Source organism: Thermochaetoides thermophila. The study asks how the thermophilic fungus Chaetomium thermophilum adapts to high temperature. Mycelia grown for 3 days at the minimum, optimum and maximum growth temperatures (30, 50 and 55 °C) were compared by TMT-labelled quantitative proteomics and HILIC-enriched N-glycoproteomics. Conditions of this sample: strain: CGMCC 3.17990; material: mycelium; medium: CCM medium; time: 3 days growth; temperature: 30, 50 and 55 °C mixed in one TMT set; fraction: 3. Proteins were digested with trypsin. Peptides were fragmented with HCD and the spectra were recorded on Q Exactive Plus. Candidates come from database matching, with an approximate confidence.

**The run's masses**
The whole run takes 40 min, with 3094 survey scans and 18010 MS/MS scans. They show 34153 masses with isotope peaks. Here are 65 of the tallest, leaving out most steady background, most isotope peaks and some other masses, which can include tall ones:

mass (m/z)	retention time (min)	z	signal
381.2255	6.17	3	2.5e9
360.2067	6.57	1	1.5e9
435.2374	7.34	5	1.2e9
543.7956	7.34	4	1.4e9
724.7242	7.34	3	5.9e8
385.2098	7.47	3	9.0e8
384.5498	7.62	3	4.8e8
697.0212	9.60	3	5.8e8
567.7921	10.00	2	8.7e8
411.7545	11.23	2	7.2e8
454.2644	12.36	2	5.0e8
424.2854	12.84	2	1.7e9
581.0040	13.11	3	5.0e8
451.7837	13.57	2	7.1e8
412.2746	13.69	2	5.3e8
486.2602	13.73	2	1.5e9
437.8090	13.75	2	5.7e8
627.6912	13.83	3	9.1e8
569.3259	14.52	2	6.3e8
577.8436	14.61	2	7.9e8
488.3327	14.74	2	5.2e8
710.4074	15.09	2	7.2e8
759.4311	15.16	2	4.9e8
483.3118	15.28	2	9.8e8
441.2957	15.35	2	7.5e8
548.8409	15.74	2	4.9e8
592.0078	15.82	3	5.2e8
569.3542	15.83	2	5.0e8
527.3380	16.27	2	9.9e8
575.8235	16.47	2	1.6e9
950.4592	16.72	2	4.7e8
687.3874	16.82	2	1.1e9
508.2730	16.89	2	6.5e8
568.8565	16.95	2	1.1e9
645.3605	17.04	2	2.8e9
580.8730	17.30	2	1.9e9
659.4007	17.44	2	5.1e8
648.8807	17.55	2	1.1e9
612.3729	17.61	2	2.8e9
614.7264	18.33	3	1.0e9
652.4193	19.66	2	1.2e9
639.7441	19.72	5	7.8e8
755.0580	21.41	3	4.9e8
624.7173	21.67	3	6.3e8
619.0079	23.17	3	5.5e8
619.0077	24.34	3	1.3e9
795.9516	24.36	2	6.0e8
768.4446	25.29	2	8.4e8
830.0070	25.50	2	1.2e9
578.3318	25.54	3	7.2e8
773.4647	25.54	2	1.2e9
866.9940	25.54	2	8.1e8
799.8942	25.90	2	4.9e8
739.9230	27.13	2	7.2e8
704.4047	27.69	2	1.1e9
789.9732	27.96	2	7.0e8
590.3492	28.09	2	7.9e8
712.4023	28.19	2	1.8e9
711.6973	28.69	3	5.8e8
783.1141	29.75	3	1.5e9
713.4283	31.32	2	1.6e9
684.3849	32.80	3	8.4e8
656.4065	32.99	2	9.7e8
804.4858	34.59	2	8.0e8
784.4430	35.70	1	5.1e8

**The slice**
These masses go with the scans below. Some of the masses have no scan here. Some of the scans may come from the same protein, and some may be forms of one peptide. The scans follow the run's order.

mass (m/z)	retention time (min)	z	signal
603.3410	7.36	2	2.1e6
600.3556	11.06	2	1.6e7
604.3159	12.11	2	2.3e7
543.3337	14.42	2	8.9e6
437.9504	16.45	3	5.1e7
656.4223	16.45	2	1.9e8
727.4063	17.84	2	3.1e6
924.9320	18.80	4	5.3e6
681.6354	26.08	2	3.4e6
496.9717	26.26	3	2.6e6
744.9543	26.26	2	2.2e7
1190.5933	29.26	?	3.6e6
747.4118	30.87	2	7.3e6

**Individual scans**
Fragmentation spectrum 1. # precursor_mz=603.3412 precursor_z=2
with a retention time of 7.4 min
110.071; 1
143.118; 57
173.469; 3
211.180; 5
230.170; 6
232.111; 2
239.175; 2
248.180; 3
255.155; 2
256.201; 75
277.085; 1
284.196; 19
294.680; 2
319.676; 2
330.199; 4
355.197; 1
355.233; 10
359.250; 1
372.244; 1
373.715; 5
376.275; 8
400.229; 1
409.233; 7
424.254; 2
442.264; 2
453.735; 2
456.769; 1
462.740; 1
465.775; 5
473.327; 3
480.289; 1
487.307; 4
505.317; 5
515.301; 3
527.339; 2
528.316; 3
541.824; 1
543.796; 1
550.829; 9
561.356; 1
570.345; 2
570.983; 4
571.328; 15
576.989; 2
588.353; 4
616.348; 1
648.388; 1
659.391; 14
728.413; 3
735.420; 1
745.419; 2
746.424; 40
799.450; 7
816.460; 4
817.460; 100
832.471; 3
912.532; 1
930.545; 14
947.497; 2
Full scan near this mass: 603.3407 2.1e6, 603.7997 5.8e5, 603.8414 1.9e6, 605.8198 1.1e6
Peaks accounted for: none
Sequence: not identified

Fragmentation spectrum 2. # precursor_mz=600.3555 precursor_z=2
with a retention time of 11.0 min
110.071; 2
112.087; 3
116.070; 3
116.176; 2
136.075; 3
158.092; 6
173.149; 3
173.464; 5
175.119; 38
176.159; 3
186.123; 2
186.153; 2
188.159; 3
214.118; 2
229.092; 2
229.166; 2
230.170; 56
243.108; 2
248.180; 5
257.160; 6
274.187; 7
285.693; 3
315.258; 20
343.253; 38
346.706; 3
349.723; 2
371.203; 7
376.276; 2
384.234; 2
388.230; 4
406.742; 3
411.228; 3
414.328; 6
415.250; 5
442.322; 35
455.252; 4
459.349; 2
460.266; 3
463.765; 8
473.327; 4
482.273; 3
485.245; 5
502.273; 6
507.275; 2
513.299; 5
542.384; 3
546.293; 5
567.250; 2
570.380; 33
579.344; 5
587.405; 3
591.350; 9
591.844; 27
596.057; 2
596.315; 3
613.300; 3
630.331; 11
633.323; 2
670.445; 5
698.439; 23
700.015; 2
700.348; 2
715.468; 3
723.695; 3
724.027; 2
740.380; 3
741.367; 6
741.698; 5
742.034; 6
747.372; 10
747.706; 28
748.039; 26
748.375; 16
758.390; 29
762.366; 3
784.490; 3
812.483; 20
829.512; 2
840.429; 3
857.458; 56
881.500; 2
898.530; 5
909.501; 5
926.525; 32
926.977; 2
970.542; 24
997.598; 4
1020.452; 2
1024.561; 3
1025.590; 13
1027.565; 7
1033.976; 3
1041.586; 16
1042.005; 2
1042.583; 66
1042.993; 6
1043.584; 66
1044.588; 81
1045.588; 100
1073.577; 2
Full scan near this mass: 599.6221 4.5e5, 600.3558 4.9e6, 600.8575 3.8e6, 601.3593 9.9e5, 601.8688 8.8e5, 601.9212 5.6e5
Peaks accounted for: imm(R-NH3) (112.087) | y1-NH3 (158.092) | y1 (175.119) | intact tag (230.170) | y2-NH3 (257.160) | y2 (274.187) | a1 (315.258) | b1 (343.253) | y3-NH3 (371.203) | y3 (388.230) | a2 (414.328) | b2 (442.322) | y4-NH3 (485.245) | y4 (502.273) | a3 (542.384) | b3 (570.380) | prec-H2O²⁺ (591.350) | prec-NH3²⁺ (591.844) | y5-NH3 (613.300) | y5 (630.331) | a4 (670.445) | b4 (698.439) | y6-NH3 (741.367) | y6 (758.390) | a5 (784.490) | b5 (812.483) | y7-NH3 (840.429) | y7 (857.458) | a6 (898.530) | b6-NH3 (909.501) | b6 (926.525) | a7 (997.598) | b7 (1025.590)
Sequence: [+229.1629]-LVQQNNVR - 99%
From: Uncharacterized protein (CTHT_0035430, G0S6S5, Chaetomium thermophilum)

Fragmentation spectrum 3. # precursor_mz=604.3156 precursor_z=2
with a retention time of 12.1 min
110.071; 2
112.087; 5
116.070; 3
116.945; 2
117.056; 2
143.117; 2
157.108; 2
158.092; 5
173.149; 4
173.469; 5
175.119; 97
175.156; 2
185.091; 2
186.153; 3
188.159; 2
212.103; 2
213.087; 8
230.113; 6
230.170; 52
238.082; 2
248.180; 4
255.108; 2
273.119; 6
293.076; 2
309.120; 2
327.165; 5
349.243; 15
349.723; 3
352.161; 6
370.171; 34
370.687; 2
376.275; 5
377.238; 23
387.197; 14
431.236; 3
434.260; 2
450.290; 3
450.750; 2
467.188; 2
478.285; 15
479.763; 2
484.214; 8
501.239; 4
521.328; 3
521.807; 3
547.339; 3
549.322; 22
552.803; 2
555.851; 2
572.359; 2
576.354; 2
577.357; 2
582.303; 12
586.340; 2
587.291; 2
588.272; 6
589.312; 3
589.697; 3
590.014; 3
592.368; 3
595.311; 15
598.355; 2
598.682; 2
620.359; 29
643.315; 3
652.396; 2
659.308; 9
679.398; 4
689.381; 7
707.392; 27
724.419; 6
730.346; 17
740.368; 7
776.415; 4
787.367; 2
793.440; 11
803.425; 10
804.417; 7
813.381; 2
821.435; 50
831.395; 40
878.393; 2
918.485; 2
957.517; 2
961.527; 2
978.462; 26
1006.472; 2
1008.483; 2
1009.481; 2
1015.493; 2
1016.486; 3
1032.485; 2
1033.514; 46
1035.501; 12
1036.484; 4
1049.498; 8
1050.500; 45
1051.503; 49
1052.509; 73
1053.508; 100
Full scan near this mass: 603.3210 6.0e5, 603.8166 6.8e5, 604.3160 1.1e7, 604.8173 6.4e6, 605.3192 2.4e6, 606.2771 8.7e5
Peaks accounted for: imm(R-NH3) (112.087) | y1-H2O (157.108) | y1-NH3 (158.092) | y1 (175.119) | internal-PD-CO (185.091) | internal-NP (212.103) | internal-PD (213.087) | internal-AAS (230.113) | intact tag (230.170) | y2-NH3 (273.119) | a1 (349.243) | y3-NH3 (370.171) | b1 (377.238) | y3 (387.197) | a2 (450.290) | b2 (478.285) | y4-NH3 (484.214) | y4 (501.239) | a3 (521.328) | b3 (549.322) | y5 (588.272) | a4 (592.368) | prec-H2O²⁺ (595.311) | b4 (620.359) | y6 (659.308) | a5 (679.398) | b5-H2O (689.381) | b5 (707.392) | y7 (730.346) | a6 (793.440) | b6-H2O (803.425) | y8-H2O (813.381) | b6 (821.435) | y8 (831.395) | b7 (918.485) | b8-H2O (1015.493) | b8-NH3 (1016.486) | b8 (1033.514)
Sequence: [+229.1629]-FTAASNPDR - 99%
From: Sulfite reductase [NADPH] flavoprotein component-like protein (CTHT_0043350, G0S8T8, Chaetomium thermophilum)

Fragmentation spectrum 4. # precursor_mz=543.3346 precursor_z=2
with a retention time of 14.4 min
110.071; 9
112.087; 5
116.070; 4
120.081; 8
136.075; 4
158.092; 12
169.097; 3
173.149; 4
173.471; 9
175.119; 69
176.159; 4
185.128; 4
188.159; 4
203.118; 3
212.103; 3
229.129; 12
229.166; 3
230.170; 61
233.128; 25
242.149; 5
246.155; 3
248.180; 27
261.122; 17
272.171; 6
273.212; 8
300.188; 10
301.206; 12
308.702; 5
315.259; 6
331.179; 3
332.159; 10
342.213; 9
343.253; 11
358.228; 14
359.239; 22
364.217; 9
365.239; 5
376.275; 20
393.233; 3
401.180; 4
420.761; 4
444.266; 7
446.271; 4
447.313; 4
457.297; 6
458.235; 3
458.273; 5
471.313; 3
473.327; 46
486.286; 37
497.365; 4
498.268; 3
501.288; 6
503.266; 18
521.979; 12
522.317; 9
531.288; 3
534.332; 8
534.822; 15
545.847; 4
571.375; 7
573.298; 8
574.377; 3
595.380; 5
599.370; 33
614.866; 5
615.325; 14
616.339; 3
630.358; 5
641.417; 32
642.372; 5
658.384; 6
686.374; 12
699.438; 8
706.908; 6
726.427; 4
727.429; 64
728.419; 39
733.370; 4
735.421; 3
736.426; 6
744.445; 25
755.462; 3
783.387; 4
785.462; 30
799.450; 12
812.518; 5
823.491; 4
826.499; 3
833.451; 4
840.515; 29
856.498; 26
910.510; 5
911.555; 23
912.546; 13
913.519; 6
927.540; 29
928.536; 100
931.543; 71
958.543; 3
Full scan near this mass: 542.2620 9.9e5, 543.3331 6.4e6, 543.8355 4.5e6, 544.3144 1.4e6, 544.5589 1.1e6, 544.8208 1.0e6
Peaks accounted for: imm(R-NH3) (112.087) | y1-NH3 (158.092) | y1 (175.119) | y2-NH3 (229.129) | intact tag (230.170) | y2 (246.155) | a1 (273.212) | b1 (301.206) | y3-NH3 (342.213) | b2 (358.228) | y3 (359.239) | y7²⁺ (393.233) | b3 (486.286) | prec-H2O²⁺ (534.332) | prec-NH3²⁺ (534.822) | a4 (571.375) | b4 (599.370) | a5 (699.438) | b5 (727.429) | y7 (785.462) | a6 (812.518) | b6-NH3 (823.491) | b6 (840.515) | b7 (911.555)
Sequence: [+229.1629]-AGQLQLAR - 95%
From: Mediator of RNA polymerase II transcription subunit 21 (CTHT_0029550, G0S8E0, Chaetomium thermophilum)

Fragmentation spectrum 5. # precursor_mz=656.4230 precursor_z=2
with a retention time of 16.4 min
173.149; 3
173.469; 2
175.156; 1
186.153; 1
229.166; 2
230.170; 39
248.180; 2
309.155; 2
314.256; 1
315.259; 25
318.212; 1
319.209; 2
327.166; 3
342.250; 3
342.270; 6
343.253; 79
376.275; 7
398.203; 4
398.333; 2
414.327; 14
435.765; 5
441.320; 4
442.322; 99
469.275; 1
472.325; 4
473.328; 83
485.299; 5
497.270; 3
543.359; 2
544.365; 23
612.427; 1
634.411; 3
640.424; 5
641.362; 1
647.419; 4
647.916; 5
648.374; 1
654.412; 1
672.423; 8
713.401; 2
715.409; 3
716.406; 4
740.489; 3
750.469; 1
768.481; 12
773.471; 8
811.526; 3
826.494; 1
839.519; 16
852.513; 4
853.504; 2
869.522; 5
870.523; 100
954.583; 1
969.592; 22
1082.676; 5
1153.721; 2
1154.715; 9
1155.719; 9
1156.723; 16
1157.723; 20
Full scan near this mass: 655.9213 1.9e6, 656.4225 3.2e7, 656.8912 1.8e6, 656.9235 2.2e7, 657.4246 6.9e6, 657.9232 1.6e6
Peaks accounted for: intact tag (230.170) | internal-PTQ-H2O (309.155) | a1 (315.259) | internal-PTQ (327.166) | b1 (343.253) | y1 (376.275) | internal-PTQA (398.203) | a2 (414.327) | y6²⁺ (435.765) | b2 (442.322) | y2 (473.328) | y7²⁺ (485.299) | y3 (544.365) | a4 (612.427) | b4 (640.424) | prec-H2O²⁺ (647.419) | prec-NH3²⁺ (647.916) | y4-H2O (654.412) | y4 (672.423) | a5 (740.489) | b5-H2O (750.469) | b5 (768.481) | y5 (773.471) | a6 (811.526) | b6 (839.519) | y6-H2O (852.513) | y6-NH3 (853.504) | y6 (870.523) | y7 (969.592)
Sequence: [+229.1629]-IVPTQAPK[+229.1629] - 99%
From: 40S ribosomal protein S26 (CTHT_0018830, G0S2X4, Chaetomium thermophilum)

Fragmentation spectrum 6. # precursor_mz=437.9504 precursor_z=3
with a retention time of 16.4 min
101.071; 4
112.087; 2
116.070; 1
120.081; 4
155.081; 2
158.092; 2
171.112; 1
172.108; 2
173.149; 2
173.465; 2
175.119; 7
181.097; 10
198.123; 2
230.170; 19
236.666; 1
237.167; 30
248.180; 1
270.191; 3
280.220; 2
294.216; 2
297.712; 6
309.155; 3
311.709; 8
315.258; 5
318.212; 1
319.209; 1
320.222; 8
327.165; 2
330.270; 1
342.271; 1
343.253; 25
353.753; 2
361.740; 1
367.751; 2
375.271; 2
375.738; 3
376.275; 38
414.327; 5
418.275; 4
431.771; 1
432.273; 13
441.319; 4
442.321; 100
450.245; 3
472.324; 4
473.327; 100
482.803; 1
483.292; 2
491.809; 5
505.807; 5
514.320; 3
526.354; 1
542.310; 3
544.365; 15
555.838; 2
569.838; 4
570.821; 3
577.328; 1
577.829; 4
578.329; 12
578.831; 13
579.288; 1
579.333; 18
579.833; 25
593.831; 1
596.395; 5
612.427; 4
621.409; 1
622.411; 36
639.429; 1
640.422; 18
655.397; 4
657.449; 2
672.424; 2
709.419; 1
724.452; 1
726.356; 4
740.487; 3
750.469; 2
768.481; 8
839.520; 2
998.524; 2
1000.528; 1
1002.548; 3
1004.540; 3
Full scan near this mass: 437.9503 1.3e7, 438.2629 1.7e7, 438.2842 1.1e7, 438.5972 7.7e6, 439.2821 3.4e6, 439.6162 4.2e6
Same neutral mass as scan 5, at another charge and at about the same time. Shared peaks include scan 5's b2, b4, b5, b6, y1, y2, y3 and y4.
Peaks accounted for: imm(Q) (101.071) | intact tag (230.170) | y2²⁺ (237.167) | internal-PTQ-H2O (309.155) | a1 (315.258) | internal-PTQ (327.165) | b1 (343.253) | y1 (376.275) | a2 (414.327) | prec-NH3³⁺ (432.273) | b2 (442.321) | y2 (473.327) | y3-H2O (526.354) | y3 (544.365) | a4 (612.427) | b4-H2O (622.411) | b4 (640.422) | y4-NH3 (655.397) | y4 (672.424) | a5 (740.487) | b5-H2O (750.469) | b5 (768.481) | b6 (839.520)
Sequence: [+229.1629]-IVPTQAPK[+229.1629] - 99%
From: 40S ribosomal protein S26 (CTHT_0018830, G0S2X4, Chaetomium thermophilum)

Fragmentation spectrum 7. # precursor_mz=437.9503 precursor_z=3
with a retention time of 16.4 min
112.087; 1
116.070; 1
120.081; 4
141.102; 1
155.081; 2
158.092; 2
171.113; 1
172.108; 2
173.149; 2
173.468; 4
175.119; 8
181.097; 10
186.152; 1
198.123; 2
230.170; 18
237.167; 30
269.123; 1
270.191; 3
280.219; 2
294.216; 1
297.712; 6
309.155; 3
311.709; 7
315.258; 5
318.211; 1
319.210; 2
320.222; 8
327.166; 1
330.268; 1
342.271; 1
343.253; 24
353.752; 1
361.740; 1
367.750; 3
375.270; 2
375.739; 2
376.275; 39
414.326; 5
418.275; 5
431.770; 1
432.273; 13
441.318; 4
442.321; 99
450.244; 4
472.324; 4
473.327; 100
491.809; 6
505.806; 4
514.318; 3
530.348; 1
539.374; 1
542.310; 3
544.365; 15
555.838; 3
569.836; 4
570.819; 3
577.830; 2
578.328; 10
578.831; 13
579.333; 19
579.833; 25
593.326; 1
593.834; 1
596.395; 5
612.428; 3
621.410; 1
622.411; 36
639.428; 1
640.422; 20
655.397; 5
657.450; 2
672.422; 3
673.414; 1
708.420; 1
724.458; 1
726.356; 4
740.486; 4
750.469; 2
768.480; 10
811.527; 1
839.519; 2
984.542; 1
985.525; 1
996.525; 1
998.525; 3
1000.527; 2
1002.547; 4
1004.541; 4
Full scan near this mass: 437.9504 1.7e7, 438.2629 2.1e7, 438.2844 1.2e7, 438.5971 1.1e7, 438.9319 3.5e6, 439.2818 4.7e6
Same precursor as scan 6 and at about the same time. Recurring here: scan 6's b4, b5, b6, y1, y2, y2²⁺, y3 and y4.
Peaks accounted for: intact tag (230.170) | y2²⁺ (237.167) | internal-PTQ-H2O (309.155) | a1 (315.258) | internal-PTQ (327.166) | b1 (343.253) | y1 (376.275) | a2 (414.326) | prec-NH3³⁺ (432.273) | b2 (442.321) | y2 (473.327) | b3 (539.374) | y3 (544.365) | a4 (612.428) | b4-H2O (622.411) | b4 (640.422) | y4-NH3 (655.397) | y4 (672.422) | a5 (740.486) | b5-H2O (750.469) | b5 (768.480) | a6 (811.527) | b6 (839.519)
Sequence: [+229.1629]-IVPTQAPK[+229.1629] - 99%
From: 40S ribosomal protein S26 (CTHT_0018830, G0S2X4, Chaetomium thermophilum)

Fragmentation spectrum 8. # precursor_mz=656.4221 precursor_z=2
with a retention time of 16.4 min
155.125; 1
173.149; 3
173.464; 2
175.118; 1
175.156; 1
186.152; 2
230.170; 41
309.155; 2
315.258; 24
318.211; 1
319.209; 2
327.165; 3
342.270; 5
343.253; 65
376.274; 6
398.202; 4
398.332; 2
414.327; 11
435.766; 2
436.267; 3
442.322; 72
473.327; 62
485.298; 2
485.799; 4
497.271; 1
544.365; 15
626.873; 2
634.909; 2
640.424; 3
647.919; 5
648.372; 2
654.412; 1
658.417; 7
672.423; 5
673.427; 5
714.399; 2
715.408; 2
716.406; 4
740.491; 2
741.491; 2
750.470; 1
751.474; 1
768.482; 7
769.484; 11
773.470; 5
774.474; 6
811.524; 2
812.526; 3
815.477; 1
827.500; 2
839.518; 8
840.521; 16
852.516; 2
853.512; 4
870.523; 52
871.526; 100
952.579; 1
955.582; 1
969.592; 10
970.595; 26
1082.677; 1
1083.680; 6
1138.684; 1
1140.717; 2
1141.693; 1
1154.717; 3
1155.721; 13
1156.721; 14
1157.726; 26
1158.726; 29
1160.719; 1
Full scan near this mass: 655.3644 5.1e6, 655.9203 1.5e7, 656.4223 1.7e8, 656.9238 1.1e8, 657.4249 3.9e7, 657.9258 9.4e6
The same neutral mass as scan 6, at another charge and at about the same time. The peaks in common include scan 6's b2, b4, b5, b6, y1, y2, y3 and y4.
Peaks accounted for: intact tag (230.170) | internal-PTQ-H2O (309.155) | a1 (315.258) | internal-PTQ (327.165) | b1 (343.253) | y1 (376.274) | internal-PTQA (398.202) | a2 (414.327) | y6²⁺ (435.766) | b2 (442.322) | y2 (473.327) | y7²⁺ (485.298) | y3 (544.365) | b4 (640.424) | y4-H2O (654.412) | y4 (672.423) | b5-H2O (750.470) | b5 (768.482) | y5 (773.470) | a6 (811.524) | b6 (839.518) | y6-H2O (852.516) | y6 (870.523) | y7 (969.592)
Sequence: [+229.1629]-IVPTQAPK[+229.1629] - 99%
From: 40S ribosomal protein S26 (CTHT_0018830, G0S2X4, Chaetomium thermophilum)

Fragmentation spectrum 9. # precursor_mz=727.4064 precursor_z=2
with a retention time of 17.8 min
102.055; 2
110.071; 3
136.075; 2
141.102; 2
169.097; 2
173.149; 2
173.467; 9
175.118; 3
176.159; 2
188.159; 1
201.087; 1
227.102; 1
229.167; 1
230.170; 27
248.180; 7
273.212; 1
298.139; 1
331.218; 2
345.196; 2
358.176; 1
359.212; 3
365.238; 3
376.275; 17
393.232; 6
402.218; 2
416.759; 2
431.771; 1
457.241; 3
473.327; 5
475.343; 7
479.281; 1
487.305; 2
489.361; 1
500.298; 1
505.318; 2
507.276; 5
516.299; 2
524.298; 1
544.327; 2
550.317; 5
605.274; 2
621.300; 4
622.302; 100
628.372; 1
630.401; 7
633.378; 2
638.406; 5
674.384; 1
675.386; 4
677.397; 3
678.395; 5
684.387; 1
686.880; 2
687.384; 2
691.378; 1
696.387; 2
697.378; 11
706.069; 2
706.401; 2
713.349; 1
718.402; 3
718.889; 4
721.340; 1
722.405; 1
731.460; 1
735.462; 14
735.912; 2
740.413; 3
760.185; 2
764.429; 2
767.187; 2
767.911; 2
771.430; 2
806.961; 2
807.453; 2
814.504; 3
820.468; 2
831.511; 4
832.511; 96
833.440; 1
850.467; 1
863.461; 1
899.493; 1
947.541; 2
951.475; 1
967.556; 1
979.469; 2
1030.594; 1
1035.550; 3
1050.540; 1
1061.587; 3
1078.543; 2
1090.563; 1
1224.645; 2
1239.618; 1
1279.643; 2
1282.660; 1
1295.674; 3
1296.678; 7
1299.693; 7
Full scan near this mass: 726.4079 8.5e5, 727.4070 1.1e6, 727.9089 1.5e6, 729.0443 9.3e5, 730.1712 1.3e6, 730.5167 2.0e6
Peaks accounted for: imm(Y) (136.075) | intact tag (230.170) | internal-PPY (358.176) | a1 (365.238) | y1 (376.275) | b1 (393.232) | y5²⁺ (416.759) | internal-PPYV (457.241) | y2 (475.343) | a2 (479.281) | b2 (507.276) | b3-NH3 (605.274) | b3 (622.302) | y3 (638.406) | prec-H2O²⁺ (718.402) | prec-NH3²⁺ (718.889) | y4 (735.462) | y5 (832.511) | y6 (947.541) | a6 (951.475) | b6 (979.469) | a7 (1050.540) | y7 (1061.587) | b7 (1078.543)
Sequence: [+229.1629]-YNDPPYVK[+229.1629] - 99%
From: AP complex subunit beta (CTHT_0019150, G0S302, Chaetomium thermophilum)

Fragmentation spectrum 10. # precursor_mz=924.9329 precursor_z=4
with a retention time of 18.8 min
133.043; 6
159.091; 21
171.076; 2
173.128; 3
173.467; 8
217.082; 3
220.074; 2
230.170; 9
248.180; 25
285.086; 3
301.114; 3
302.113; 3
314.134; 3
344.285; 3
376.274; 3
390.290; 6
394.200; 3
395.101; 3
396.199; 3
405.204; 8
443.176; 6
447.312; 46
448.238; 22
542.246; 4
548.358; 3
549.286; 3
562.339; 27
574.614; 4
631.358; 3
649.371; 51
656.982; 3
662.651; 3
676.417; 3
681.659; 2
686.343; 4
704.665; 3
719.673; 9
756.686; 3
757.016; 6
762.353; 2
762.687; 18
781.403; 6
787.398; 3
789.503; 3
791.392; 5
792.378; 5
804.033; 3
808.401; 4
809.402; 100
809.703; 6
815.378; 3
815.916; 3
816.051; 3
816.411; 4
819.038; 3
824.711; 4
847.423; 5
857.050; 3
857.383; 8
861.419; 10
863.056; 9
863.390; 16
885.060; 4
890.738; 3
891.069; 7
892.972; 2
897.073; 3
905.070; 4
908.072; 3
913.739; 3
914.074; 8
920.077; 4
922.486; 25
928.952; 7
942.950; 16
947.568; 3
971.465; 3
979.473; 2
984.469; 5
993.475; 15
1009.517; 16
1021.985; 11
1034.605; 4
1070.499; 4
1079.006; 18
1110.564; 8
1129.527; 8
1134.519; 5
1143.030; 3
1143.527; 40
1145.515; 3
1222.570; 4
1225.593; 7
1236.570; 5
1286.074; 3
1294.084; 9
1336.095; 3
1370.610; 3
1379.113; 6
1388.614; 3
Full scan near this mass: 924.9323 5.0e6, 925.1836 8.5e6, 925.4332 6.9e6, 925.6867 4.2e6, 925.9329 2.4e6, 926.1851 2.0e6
Peaks accounted for: none
Sequence: no reliable match

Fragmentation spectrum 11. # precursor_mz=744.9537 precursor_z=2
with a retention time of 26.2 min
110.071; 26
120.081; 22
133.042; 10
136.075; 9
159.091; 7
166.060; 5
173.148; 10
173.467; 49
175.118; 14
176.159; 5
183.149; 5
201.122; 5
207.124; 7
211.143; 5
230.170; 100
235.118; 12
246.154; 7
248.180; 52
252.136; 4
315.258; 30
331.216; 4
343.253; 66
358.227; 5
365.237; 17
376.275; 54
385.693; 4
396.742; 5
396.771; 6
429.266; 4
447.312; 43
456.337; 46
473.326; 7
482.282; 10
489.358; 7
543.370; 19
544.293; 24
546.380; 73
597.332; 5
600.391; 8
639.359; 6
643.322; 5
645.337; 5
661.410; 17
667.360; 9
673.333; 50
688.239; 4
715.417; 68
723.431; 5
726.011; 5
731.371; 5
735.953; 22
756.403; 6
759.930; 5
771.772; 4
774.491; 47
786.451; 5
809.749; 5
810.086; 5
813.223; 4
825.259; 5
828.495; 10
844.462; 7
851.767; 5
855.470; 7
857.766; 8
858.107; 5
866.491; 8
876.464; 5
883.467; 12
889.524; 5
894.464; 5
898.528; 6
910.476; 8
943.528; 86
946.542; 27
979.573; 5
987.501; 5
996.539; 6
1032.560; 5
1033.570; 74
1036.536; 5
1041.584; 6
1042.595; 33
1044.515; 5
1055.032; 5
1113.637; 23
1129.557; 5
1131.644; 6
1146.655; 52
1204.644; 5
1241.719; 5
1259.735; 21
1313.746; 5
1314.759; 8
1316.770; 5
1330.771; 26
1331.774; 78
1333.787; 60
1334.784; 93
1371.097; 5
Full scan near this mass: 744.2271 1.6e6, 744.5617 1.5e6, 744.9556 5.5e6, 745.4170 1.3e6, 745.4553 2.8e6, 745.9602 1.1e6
Peaks accounted for: internal-LS (201.122) | intact tag (230.170) | a1 (315.258) | b1 (343.253) | y1 (376.275) | y2 (447.312) | b2 (456.337) | b3 (543.370) | y3 (546.380) | b4 (600.391) | y4 (661.410) | b5 (715.417) | prec-H2O²⁺ (735.953) | y5 (774.491) | b6 (828.495) | y6 (889.524) | b7 (943.528) | y7 (946.542) | y8 (1033.570) | b8 (1042.595) | b9 (1113.637) | y9 (1146.655)
Sequence: [+229.1629]-LLSGDLDVAK[+229.1629] - 99%
From: AP complex subunit beta (CTHT_0019150, G0S302, Chaetomium thermophilum)

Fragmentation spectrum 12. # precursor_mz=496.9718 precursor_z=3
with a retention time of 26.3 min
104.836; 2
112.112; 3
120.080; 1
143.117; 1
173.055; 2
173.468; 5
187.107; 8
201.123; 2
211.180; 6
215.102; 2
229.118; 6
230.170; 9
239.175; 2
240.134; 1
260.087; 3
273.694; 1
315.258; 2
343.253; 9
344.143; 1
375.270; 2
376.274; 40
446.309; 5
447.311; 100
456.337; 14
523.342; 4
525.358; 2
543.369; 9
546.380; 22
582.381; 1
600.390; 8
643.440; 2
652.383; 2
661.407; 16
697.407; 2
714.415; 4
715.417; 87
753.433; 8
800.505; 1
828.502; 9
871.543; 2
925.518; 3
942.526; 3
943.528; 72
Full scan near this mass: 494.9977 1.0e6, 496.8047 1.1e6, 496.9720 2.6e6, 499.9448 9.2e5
Same neutral mass as scan 11, in a different charge state and at about the same time. The peaks in common include that scan's b4, b5, b6, b7, y1, y2, y3 and y4.
Peaks accounted for: internal-GD (173.055) | internal-DV-CO (187.107) | internal-LS (201.123) | internal-DV (215.102) | internal-DL (229.118) | intact tag (230.170) | internal-SGD (260.087) | y3²⁺ (273.694) | a1 (315.258) | b1 (343.253) | internal-DLD (344.143) | y1 (376.274) | y2 (447.311) | b2 (456.337) | b3-H2O (525.358) | b3 (543.369) | y3 (546.380) | b4-H2O (582.381) | b4 (600.390) | y4 (661.407) | b5-H2O (697.407) | b5 (715.417) | a6 (800.505) | b6 (828.502) | b7-H2O (925.518) | b7 (943.528)
Sequence: [+229.1629]-LLSGDLDVAK[+229.1629] - 99%
From: AP complex subunit beta (CTHT_0019150, G0S302, Chaetomium thermophilum)

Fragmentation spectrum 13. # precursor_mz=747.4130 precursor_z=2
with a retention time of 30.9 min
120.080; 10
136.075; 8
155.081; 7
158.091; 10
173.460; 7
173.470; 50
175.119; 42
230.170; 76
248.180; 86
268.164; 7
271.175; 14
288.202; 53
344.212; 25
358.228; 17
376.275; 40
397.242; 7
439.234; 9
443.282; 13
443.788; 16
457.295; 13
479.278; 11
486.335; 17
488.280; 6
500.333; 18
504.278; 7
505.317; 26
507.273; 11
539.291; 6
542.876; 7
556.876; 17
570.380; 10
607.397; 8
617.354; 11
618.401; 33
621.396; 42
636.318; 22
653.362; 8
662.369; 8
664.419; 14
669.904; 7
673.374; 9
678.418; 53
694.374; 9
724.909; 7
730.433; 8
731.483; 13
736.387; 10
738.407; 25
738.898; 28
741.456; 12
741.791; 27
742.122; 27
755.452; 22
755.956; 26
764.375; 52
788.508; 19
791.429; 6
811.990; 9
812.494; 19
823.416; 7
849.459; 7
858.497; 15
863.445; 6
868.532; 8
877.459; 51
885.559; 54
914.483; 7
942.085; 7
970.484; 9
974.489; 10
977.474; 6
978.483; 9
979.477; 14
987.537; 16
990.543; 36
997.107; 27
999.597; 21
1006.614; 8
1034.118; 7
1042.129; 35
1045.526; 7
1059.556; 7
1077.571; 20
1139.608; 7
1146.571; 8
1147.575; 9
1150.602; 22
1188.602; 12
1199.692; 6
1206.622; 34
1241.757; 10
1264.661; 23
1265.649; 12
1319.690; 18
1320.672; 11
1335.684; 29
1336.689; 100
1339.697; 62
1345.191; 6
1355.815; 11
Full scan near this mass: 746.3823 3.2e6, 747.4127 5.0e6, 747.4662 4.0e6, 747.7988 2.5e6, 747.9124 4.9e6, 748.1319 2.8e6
Peaks accounted for: imm(Y) (136.075) | y1-NH3 (158.091) | y1 (175.119) | intact tag (230.170) | y2-NH3 (271.175) | y2 (288.202) | b1 (344.212) | a2 (479.278) | y4 (504.278) | b2 (507.273) | y5 (617.354) | b3 (636.318) | y6 (730.433) | prec-H2O²⁺ (738.407) | prec-NH3²⁺ (738.898) | b4 (764.375) | a5 (849.459) | y7 (858.497) | b5 (877.459) | y8 (987.537) | b6 (990.543) | b7-H2O (1059.556) | b7 (1077.571) | y9 (1150.602) | b8-H2O (1188.602) | b8 (1206.622) | b9 (1319.690)
Sequence: [+229.1629]-NYEQLLSELR - 99%
From: AP complex subunit beta (CTHT_0019150, G0S302, Chaetomium thermophilum)

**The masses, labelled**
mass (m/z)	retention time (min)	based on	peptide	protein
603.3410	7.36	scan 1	no label	-
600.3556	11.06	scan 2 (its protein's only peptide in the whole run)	[+229.1629]-LVQQNNVR	Uncharacterized protein (G0S6S5) (rests on one peptide)
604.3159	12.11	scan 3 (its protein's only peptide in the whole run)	[+229.1629]-FTAASNPDR	Sulfite reductase [NADPH] flavoprotein component-like protein (G0S8T8) (rests on one peptide)
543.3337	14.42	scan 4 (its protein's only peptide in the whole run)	[+229.1629]-AGQLQLAR	Mediator of RNA polymerase II transcription subunit 21 (G0S8E0) (rests on one peptide)
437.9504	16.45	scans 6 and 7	[+229.1629]-IVPTQAPK[+229.1629]	40S ribosomal protein S26 (G0S2X4)
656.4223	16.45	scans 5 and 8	[+229.1629]-IVPTQAPK[+229.1629]	40S ribosomal protein S26 (G0S2X4)
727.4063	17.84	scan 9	[+229.1629]-YNDPPYVK[+229.1629]	AP complex subunit beta (G0S302)
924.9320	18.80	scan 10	no label	-
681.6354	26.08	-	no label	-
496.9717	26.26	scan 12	[+229.1629]-LLSGDLDVAK[+229.1629]	AP complex subunit beta (G0S302)
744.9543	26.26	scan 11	[+229.1629]-LLSGDLDVAK[+229.1629]	AP complex subunit beta (G0S302)
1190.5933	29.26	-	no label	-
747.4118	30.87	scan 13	[+229.1629]-NYEQLLSELR	AP complex subunit beta (G0S302)

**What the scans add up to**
- Scans 9, 11, 12 and 13: 3 peptides of AP complex subunit beta (CTHT_0019150, G0S302, Chaetomium thermophilum). These scans cover residues 331-338, 353-362 and 531-540 of its 758 residues.